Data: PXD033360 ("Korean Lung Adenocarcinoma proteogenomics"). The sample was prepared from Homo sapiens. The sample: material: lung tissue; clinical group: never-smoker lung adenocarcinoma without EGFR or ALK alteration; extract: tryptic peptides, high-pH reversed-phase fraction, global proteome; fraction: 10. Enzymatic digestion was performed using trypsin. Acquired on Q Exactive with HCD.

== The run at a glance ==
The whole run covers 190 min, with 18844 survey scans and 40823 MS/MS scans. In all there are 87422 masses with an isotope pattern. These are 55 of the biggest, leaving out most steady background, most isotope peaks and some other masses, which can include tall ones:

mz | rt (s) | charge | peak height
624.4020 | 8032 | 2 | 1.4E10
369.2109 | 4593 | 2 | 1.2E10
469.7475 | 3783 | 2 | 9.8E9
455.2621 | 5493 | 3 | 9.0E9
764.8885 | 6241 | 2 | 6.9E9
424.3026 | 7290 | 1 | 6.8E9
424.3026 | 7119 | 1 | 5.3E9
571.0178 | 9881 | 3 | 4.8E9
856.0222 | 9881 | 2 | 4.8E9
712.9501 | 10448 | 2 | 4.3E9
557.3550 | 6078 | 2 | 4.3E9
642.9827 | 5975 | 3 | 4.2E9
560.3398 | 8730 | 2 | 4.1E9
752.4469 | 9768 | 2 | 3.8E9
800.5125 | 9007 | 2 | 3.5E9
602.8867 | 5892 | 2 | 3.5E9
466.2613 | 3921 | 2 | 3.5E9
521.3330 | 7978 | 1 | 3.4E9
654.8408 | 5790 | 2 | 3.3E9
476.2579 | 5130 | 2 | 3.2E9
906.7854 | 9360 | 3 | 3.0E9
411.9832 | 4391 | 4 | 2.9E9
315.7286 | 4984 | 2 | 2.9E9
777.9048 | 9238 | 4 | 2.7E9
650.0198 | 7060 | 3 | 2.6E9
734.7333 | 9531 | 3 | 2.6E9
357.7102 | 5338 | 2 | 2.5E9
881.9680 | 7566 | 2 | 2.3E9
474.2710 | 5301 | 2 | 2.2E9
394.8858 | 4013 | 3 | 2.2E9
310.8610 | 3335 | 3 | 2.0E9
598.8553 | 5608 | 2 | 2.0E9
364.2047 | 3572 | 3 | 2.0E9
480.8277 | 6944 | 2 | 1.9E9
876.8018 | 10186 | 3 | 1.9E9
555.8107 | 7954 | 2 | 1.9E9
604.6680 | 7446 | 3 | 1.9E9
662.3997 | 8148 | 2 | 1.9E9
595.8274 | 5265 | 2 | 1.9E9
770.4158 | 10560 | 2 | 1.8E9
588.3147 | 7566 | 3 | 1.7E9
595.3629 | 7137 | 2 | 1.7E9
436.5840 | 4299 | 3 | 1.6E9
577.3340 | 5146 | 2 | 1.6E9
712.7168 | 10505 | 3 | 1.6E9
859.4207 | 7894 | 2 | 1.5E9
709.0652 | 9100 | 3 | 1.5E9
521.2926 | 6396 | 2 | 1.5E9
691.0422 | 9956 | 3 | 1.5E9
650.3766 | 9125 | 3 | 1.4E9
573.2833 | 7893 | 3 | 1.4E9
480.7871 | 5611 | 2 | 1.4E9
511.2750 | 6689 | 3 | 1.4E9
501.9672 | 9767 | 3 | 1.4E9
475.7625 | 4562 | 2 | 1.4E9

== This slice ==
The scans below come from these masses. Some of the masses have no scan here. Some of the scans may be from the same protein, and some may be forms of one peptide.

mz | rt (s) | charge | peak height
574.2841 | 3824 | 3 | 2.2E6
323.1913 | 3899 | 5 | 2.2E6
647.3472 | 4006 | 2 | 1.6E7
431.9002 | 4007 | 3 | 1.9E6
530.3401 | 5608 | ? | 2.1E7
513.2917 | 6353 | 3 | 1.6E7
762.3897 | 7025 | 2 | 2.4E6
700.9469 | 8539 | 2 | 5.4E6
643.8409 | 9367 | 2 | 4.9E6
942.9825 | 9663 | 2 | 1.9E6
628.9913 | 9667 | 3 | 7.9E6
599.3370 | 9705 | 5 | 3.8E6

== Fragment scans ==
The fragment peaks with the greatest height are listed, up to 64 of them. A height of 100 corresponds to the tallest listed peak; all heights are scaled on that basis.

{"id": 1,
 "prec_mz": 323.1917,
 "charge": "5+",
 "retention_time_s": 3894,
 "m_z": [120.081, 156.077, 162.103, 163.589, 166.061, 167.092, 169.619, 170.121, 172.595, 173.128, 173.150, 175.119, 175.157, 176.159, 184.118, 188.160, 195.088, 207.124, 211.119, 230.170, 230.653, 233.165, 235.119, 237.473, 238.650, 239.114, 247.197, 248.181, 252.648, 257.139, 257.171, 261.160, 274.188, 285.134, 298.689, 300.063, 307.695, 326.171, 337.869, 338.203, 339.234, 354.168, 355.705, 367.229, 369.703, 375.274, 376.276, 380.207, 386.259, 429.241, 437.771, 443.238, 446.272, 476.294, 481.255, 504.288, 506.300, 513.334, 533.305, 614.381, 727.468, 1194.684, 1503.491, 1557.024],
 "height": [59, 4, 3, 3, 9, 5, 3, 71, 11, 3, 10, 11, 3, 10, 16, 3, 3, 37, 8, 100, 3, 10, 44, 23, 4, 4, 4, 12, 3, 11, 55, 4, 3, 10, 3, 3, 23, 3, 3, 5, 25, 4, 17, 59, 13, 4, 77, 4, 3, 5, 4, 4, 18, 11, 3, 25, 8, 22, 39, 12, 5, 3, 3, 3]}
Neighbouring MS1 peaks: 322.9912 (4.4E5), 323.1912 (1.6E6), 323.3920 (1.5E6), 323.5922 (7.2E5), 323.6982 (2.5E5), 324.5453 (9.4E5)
Explained peaks: 376.276 (y1 +K(tmt)) | 513.334 (y2 +H) | 257.171 (y2++) | 614.381 (y3 +T) | 307.695 (y3++) | 727.468 (y4 +L) | 437.771 (y5++ +F) | 506.300 (y6++ +H) | 337.869 (y6+++) | 367.229 (b1 +(tmt)-H) | 184.118 (b1++) | 504.288 (b2 +H) | 252.648 (b2++) | 369.703 (b4++ +PH) | 443.238 (b5++ +F) | 298.689 (y3-H2O++) | 339.234 (a1) | 476.294 (a2) | 207.124 (int HP-CO) | 211.119 (int TH-CO) | 233.165 (int FL-CO) | 235.119 (int HP) | 239.114 (int TH) | 257.139 (int HF-CO) | 261.160 (int FL) | 285.134 (int HF) | 120.081 (imm. F) | 230.170 (tag ion)
Sequence: (tmt)-HHPHFLTHK(tmt), very high, 99%

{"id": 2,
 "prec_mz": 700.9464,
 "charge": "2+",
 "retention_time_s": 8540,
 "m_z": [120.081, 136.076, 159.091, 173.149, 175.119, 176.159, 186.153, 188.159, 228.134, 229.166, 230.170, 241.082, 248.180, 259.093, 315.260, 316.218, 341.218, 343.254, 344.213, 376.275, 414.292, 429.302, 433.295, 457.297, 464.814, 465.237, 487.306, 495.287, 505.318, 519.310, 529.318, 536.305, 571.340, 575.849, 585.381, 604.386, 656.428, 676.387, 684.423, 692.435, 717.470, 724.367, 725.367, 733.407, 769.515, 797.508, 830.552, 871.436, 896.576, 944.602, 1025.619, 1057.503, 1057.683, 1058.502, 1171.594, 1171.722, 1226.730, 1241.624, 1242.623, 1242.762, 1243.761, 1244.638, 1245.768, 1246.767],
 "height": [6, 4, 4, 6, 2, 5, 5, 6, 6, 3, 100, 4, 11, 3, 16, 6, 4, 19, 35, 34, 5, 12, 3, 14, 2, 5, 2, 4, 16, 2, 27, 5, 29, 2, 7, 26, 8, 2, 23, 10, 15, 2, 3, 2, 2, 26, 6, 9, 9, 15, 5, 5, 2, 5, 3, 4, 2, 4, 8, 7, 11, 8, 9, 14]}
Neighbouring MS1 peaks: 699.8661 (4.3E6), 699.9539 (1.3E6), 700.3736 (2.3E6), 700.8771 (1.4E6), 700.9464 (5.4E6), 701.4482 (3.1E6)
Explained peaks: 376.275 (y1 +K(tmt)) | 505.318 (y2 +Q(deam)) | 604.386 (y3 +V) | 717.470 (y4 +I) | 830.552 (y5 +L) | 944.602 (y6 +N) | 1057.683 (y7 +I) | 344.213 (b1 +(tmt)-N) | 457.297 (b2 +I) | 571.340 (b3 +N) | 684.423 (b4 +L) | 797.508 (b5 +I) | 896.576 (b6 +V) | 1025.619 (b7 +Q(deam)) | 487.306 (y2-H2O) | 316.218 (a1) | 429.302 (a2) | 656.428 (a4) | 769.515 (a5) | 692.435 (precursor-NH3++) | 228.134 (int IN) | 341.218 (int INL) | 230.170 (tag ion)
Sequence: (tmt)-NINLIVQ(deam)K(tmt), very high, 99%

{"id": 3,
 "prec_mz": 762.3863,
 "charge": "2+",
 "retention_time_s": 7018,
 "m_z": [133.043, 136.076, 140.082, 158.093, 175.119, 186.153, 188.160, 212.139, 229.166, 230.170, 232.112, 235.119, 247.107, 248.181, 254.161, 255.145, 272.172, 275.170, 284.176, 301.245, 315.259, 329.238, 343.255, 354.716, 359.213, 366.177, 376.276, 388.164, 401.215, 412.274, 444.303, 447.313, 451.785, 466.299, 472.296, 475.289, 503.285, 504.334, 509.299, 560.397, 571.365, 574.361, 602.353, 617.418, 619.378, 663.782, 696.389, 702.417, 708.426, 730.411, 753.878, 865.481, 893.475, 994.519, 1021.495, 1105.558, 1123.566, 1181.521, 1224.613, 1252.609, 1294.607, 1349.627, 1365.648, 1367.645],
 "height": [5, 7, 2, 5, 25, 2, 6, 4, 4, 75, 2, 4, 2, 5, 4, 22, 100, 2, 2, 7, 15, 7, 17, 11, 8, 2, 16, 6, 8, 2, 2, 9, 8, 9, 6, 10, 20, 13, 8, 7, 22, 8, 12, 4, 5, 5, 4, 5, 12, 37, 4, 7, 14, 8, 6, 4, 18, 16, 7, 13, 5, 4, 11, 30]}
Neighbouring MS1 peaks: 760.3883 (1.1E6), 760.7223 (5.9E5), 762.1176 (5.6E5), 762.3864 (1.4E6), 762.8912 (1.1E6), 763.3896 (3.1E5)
Explained peaks: 175.119 (y1 +R) | 272.172 (y2 +P) | 401.215 (y3 +E) | 1021.495 (y8) | 1181.521 (y9 +C(cam)) | 343.255 (b1 +(tmt)-L) | 503.285 (b2 +C(cam)) | 602.353 (b3 +V) | 730.411 (b4 +Q) | 893.475 (b5 +Y) | 994.519 (b6 +T) | 1123.566 (b7 +E) | 1252.609 (b8 +E) | 158.093 (y1-NH3) | 254.161 (y2-H2O) | 255.145 (y2-NH3) | 1105.558 (b7-H2O) | 315.259 (a1) | 475.289 (a2) | 574.361 (a3) | 702.417 (a4) | 865.481 (a5) | 1224.613 (a8) | 753.878 (precursor-NH3++) | 388.164 (int C(cam)VQ) | 133.043 (imm. C(cam)) | 136.076 (imm. Y) | 230.170 (tag ion)
Sequence: (tmt)-LC(cam)VQYTEEPR, very high, 99%

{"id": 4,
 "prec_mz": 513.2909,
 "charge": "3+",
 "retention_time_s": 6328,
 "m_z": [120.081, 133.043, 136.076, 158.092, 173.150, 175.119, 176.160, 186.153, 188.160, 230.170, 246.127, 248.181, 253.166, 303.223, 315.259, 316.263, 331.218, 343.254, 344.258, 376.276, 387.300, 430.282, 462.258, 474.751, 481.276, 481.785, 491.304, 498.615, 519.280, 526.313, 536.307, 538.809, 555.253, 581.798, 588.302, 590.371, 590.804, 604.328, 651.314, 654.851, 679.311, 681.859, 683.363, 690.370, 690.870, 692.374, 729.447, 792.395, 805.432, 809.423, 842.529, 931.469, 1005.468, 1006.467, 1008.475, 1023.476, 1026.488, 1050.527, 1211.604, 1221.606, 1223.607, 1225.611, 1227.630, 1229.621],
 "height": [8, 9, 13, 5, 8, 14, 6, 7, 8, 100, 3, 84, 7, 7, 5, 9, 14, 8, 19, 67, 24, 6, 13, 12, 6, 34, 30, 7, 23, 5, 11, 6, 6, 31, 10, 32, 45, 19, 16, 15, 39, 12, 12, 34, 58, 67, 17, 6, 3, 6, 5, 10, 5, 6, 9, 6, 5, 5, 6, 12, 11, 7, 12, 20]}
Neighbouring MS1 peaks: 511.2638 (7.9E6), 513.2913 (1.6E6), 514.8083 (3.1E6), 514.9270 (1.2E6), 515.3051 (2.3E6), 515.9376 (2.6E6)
Explained peaks: 376.276 (y1 +K(tmt)) | 491.304 (y2 +D) | 590.371 (y3 +V) | 430.282 (y5++ +IR) | 538.809 (y7++ +GC(cam)) | 604.328 (y8++ +M) | 331.218 (b1 +(tmt)-T) | 462.258 (b2 +M) | 519.280 (b3 +G) | 679.311 (b4 +C(cam)) | 792.395 (b5 +I) | 474.751 (b6++ +R) | 581.798 (b8++ +VD) | 729.447 (y4-NH3) | 842.529 (y5-NH3) | 931.469 (b6-NH3) | 303.223 (a1) | 651.314 (a4) | 133.043 (imm. C(cam)) | 230.170 (tag ion)
Sequence: (tmt)-TMGC(cam)IRVDK(tmt), very high, 99%

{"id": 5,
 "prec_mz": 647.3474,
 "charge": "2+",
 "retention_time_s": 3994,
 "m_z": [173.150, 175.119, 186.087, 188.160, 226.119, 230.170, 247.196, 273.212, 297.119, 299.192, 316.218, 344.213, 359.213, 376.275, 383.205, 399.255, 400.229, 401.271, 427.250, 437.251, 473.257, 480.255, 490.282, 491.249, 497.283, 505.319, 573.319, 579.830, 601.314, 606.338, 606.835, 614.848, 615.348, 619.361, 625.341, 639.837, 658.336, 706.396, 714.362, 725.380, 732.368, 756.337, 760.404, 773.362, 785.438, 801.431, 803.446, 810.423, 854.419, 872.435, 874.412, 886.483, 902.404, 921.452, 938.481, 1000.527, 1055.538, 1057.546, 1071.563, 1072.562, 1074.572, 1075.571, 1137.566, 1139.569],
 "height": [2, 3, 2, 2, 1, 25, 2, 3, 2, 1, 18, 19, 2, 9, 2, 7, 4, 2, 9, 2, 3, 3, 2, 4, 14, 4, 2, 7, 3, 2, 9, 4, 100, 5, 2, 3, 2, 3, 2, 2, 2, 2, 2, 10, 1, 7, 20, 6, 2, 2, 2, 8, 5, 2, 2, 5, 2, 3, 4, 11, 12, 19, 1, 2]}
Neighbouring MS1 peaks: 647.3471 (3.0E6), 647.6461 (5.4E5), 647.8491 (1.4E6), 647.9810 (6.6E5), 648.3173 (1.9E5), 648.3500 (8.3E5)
Explained peaks: 376.275 (y1 +K(tmt)) | 505.319 (y2 +E) | 619.361 (y3 +N) | 706.396 (y4 +S) | 803.446 (y5 +P) | 344.213 (b1 +(tmt)-N) | 491.249 (b2 +M(ox)) | 785.438 (y5-H2O) | 886.483 (y6-CH4SO) | 427.250 (b2-CH4SO) | 725.380 (b5-CH4SO) | 854.419 (b6-CH4SO) | 316.218 (a1) | 615.348 (precursor-CH4SO++) | 230.170 (tag ion)
Sequence: (tmt)-NM(ox)PSNEK(tmt), very high, 99%

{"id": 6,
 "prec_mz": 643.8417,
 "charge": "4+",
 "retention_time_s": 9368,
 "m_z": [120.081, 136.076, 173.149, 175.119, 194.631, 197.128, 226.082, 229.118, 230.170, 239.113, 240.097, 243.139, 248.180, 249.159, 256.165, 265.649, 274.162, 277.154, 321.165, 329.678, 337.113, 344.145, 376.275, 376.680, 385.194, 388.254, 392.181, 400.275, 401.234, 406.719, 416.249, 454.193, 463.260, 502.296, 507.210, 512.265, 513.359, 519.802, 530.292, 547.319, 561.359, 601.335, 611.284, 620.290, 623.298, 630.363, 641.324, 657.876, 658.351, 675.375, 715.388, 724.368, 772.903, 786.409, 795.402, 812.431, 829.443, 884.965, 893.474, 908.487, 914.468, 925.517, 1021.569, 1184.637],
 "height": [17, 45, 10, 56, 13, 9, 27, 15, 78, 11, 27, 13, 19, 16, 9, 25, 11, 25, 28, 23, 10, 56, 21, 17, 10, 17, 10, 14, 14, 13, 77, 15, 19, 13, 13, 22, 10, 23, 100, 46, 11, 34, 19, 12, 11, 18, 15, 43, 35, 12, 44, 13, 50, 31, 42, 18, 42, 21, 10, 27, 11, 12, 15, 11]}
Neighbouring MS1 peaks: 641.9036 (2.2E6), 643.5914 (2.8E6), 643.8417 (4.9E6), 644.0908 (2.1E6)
Explained peaks: 175.119 (y1 +R) | 812.431 (y6) | 406.719 (y6++) | 925.517 (y7 +I) | 463.260 (y7++) | 519.802 (y8++ +L) | 601.335 (y9++ +Y) | 657.876 (y10++ +L) | 715.388 (y11++ +D) | 772.903 (y12++ +D) | 829.443 (y13++ +L) | 893.474 (y14++ +Q) | 416.249 (b1 +(tmt)-W) | 530.292 (b2 +N) | 658.351 (b3 +Q) | 786.409 (b4 +Q) | 914.468 (b5 +Q) | 611.284 (y4-NH3) | 724.368 (y5-NH3) | 795.402 (y6-NH3) | 908.487 (y7-NH3) | 1021.569 (y8-NH3) | 1184.637 (y9-NH3) | 884.965 (y14-NH3++) | 641.324 (b3-NH3) | 388.254 (a1) | 502.296 (a2) | 229.118 (int LD) | 249.159 (int LY-CO) | 277.154 (int LY) | 344.145 (int LDD) | 392.181 (int DLY) | 507.210 (int DDLY) | 136.076 (imm. Y) | 230.170 (tag ion)
Sequence: (tmt)-WNQQQLDDLYLIAIC(cam)HRR as its M+1 isotope, very high, 99%

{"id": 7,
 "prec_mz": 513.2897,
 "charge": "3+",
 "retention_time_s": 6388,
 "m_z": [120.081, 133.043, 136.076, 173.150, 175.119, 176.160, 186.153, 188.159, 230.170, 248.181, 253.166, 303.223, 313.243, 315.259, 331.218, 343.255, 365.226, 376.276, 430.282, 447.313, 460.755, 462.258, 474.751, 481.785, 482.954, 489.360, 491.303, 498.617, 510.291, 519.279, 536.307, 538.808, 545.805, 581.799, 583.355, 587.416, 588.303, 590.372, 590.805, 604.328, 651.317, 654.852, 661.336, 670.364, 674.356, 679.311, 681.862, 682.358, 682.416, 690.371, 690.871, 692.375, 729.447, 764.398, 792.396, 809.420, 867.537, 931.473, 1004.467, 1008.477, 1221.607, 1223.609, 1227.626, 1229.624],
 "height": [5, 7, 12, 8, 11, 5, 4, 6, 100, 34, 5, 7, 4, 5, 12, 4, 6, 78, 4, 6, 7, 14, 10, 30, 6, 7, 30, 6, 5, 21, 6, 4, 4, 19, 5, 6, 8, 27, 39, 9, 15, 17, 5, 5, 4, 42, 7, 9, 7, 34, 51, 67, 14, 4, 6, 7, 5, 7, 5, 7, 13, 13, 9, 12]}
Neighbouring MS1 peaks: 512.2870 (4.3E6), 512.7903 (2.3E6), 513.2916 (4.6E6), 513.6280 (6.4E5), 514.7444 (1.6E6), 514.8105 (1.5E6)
Same precursor as scan 4. Recurring here: that scan's b6++, b8++, y1, y2, y3, y5++, y7++ and y8++.
Explained peaks: 376.276 (y1 +K(tmt)) | 491.303 (y2 +D) | 590.372 (y3 +V) | 430.282 (y5++ +IR) | 538.808 (y7++ +GC(cam)) | 604.328 (y8++ +M) | 331.218 (b1 +(tmt)-T) | 462.258 (b2 +M) | 519.279 (b3 +G) | 679.311 (b4 +C(cam)) | 792.396 (b5 +I) | 474.751 (b6++ +R) | 581.799 (b8++ +VD) | 729.447 (y4-NH3) | 365.226 (y4-NH3++) | 931.473 (b6-NH3) | 303.223 (a1) | 651.317 (a4) | 764.398 (a5) | 133.043 (imm. C(cam)) | 230.170 (tag ion)
Sequence: (tmt)-TMGC(cam)IRVDK(tmt), very high, 99%

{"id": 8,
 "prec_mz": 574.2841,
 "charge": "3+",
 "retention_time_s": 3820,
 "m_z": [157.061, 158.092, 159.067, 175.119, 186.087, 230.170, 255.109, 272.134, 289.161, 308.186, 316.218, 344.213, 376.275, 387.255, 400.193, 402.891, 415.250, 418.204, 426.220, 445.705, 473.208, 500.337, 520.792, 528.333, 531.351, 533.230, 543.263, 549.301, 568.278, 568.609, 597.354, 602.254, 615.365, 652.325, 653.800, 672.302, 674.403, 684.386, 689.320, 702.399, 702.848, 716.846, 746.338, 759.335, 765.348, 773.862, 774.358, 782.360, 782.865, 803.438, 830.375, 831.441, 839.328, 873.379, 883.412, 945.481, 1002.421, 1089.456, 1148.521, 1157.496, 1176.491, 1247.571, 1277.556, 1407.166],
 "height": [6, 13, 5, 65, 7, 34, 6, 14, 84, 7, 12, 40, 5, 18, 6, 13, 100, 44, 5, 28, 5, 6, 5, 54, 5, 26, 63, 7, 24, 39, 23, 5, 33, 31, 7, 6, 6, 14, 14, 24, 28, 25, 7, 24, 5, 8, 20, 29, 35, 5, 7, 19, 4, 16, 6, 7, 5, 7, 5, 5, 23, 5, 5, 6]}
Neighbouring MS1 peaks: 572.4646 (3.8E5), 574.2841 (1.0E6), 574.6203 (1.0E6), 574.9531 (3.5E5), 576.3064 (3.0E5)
Explained peaks: 175.119 (y1 +R) | 289.161 (y2 +N) | 418.204 (y3 +E) | 533.230 (y4 +D) | 445.705 (y7++ +NSR) | 653.800 (y11++) | 344.213 (b1 +(tmt)-N) | 415.250 (b2 +A) | 528.333 (b3 +L) | 615.365 (b4 +S) | 702.399 (b5 +S) | 831.441 (b6 +E) | 945.481 (b7 +N) | 652.325 (b10++ +SRD) | 716.846 (b11++ +E) | 773.862 (b12++ +N) | 158.092 (y1-NH3) | 272.134 (y2-NH3) | 400.193 (y3-H2O) | 672.302 (y5-NH3) | 759.335 (y6-NH3) | 873.379 (y7-NH3) | 1002.421 (y8-NH3) | 1089.456 (y9-NH3) | 1176.491 (y10-NH3) | 597.354 (b4-H2O) | 684.386 (b5-H2O) | 765.348 (b12-NH3++) | 316.218 (a1) | 387.255 (a2) | 500.337 (a3) | 674.403 (a5) | 568.278 (precursor-H2O+++) | 568.609 (precursor-NH3+++) | 473.208 (int NSRD) | 230.170 (tag ion)
Sequence: (tmt)-NALSSENSRDENR, very high, 99%

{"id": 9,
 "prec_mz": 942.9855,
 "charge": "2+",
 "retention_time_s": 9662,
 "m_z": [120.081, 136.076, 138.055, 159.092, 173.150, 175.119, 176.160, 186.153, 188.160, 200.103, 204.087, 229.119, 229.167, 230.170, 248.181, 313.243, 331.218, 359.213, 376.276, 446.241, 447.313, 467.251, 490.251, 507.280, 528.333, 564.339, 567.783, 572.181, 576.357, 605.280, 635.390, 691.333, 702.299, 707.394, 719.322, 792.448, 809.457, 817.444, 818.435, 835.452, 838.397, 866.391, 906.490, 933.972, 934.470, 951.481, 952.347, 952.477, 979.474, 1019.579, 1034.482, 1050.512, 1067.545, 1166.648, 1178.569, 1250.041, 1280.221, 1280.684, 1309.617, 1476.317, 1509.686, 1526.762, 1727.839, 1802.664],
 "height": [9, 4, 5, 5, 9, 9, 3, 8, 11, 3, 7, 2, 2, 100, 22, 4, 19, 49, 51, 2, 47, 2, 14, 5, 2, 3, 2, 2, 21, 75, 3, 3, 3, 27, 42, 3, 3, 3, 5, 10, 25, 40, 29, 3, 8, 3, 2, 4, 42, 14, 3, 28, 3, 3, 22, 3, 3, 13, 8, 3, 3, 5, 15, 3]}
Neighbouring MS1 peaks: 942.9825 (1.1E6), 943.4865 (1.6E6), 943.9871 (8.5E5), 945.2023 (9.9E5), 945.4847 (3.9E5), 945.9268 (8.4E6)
Explained peaks: 376.276 (y1 +K(tmt)) | 447.313 (y2 +A) | 576.357 (y3 +E) | 707.394 (y4 +M) | 835.452 (y5 +Q) | 906.490 (y6 +A) | 1019.579 (y7 +L) | 1166.648 (y8 +F) | 1280.684 (y9 +N) | 1526.762 (y11 +MD) | 359.213 (b1 +(tmt)-E) | 490.251 (b2 +M) | 605.280 (b3 +D) | 719.322 (b4 +N) | 866.391 (b5 +F) | 979.474 (b6 +L) | 1050.512 (b7 +A) | 1178.569 (b8 +Q) | 1309.617 (b9 +M) | 1509.686 (b11 +EA) | 817.444 (y5-H2O) | 818.435 (y5-NH3) | 702.299 (b4-NH3) | 331.218 (a1) | 838.397 (a5) | 951.481 (a6) | 933.972 (precursor-H2O++) | 934.470 (precursor-NH3++) | 200.103 (int AQ) | 446.241 (int NFLA) | 120.081 (imm. F) | 230.170 (tag ion)
Sequence: (tmt)-EMDNFLAQMEAK(tmt), very high, 99%

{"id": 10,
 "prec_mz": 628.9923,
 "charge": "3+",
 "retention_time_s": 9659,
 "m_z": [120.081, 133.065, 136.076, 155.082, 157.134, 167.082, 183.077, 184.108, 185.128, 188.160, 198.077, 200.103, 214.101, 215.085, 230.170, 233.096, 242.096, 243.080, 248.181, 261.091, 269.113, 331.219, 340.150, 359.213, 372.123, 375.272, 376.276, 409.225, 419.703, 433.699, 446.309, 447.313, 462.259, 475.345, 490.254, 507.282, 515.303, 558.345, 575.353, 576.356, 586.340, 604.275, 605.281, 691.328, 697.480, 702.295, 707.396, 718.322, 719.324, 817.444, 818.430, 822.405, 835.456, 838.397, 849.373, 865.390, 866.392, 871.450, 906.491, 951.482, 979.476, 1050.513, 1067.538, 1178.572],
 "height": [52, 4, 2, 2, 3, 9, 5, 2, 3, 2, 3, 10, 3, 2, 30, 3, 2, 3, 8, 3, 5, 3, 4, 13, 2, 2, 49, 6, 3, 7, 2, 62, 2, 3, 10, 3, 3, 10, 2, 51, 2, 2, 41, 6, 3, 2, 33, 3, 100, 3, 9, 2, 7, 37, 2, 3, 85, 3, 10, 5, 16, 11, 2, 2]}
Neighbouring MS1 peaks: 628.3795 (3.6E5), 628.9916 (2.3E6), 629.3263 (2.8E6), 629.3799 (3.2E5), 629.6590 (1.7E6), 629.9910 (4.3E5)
Same neutral mass as scan 9, at another charge and at about the same time. Shared peaks include that scan's b7, b8, y1, y2, y3, y4, y5 and y6.
Explained peaks: 376.276 (y1 +K(tmt)) | 447.313 (y2 +A) | 576.356 (y3 +E) | 707.396 (y4 +M) | 835.456 (y5 +Q) | 906.491 (y6 +A) | 359.213 (b1 +(tmt)-E) | 490.254 (b2 +M) | 605.281 (b3 +D) | 719.324 (b4 +N) | 866.392 (b5 +F) | 979.476 (b6 +L) | 1050.513 (b7 +A) | 1178.572 (b8 +Q) | 558.345 (y3-H2O) | 817.444 (y5-H2O) | 818.430 (y5-NH3) | 409.225 (y5-H2O++) | 702.295 (b4-NH3) | 849.373 (b5-NH3) | 331.219 (a1) | 462.259 (a2) | 691.328 (a4) | 838.397 (a5) | 951.482 (a6) | 157.134 (int LA-CO) | 185.128 (int LA) | 200.103 (int AQ) | 233.096 (int ME-CO) | 243.080 (int ME-H2O) | 261.091 (int ME) | 120.081 (imm. F) | 230.170 (tag ion)
Sequence: (tmt)-EMDNFLAQMEAK(tmt), very high, 99%

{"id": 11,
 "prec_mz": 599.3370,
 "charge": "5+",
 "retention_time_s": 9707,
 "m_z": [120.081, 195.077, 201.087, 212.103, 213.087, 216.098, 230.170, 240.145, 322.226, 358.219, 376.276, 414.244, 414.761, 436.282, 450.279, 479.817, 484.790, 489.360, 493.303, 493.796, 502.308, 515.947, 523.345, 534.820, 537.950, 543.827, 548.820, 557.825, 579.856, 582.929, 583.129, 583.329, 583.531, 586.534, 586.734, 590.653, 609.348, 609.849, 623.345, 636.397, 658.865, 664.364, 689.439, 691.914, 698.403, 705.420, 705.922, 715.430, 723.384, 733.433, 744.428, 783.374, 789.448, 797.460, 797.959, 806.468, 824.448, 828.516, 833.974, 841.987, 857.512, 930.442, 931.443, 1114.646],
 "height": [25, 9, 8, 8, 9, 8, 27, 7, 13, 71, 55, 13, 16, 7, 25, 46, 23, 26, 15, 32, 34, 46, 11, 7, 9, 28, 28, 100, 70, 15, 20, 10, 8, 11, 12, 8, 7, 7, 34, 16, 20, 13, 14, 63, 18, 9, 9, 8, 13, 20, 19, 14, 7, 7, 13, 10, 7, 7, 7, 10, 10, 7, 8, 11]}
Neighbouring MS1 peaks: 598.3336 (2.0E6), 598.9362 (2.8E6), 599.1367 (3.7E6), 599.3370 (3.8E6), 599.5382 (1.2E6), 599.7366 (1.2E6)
Explained peaks: 376.276 (y1 +K(tmt)) | 489.360 (y2 +I) | 689.439 (y4 +AE) | 479.817 (y6++ +LR) | 579.856 (y8++ +AE) | 636.397 (y9++ +L) | 715.430 (b4) | 358.219 (b4++) | 828.516 (b5 +L) | 414.761 (b5++) | 450.279 (b6++ +A) | 493.796 (b7++ +S) | 1114.646 (b8 +Q) | 557.825 (b8++) | 623.345 (b9++ +M) | 658.865 (b10++ +A) | 723.384 (b11++ +E) | 691.914 (y10-NH3++) | 698.403 (b4-NH3) | 484.790 (b7-H2O++) | 548.820 (b8-H2O++) | 201.087 (int AE) | 216.098 (int SQ) | 230.170 (tag ion)
Sequence: (tmt)-RLTDLASQMAEM(ox)QLAELRAEIK(tmt) as its M+1 isotope, high, 90%

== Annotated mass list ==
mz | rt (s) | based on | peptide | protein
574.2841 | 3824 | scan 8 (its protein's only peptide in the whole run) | (tmt)-NALSSENSRDENR | OSBPL3 (rests on one peptide)
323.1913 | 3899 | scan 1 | (tmt)-HHPHFLTHK(tmt) | MYO1C
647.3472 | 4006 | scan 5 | (tmt)-NM(ox)PSNEK(tmt) | LMAN1
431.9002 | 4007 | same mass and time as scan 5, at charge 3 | (tmt)-NM(ox)PSNEK(tmt) | LMAN1
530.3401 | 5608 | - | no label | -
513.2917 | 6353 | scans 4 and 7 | (tmt)-TMGC(cam)IRVDK(tmt) | AP1B1 (or a close relative)
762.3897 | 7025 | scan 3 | (tmt)-LC(cam)VQYTEEPR | DNAJC9
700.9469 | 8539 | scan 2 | (tmt)-NINLIVQ(deam)K(tmt) | AP1B1 (or a close relative)
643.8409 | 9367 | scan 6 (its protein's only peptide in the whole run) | (tmt)-WNQQQLDDLYLIAIC(cam)HRR as its M+1 isotope | DCPS (rests on one peptide)
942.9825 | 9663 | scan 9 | (tmt)-EMDNFLAQMEAK(tmt) | DNAJC9
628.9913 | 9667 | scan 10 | (tmt)-EMDNFLAQMEAK(tmt) | DNAJC9
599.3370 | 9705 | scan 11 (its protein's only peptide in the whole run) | (tmt)-RLTDLASQMAEM(ox)QLAELRAEIK(tmt) as its M+1 isotope | SPATS2L (rests on one peptide)

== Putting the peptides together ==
- Scans 2, 4 and 7: 2 peptides of AP-1 complex subunit beta-1 (AP1B1, Q10567). These scans cover residues 109-117 and 305-312 of its 949 residues. Each could also come from a close relative.
- Scans 3, 9 and 10: 2 peptides of DnaJ homolog subfamily C member 9 (DNAJC9, Q8WXX5). These scans cover residues 149-158 and 230-241 of its 260 residues.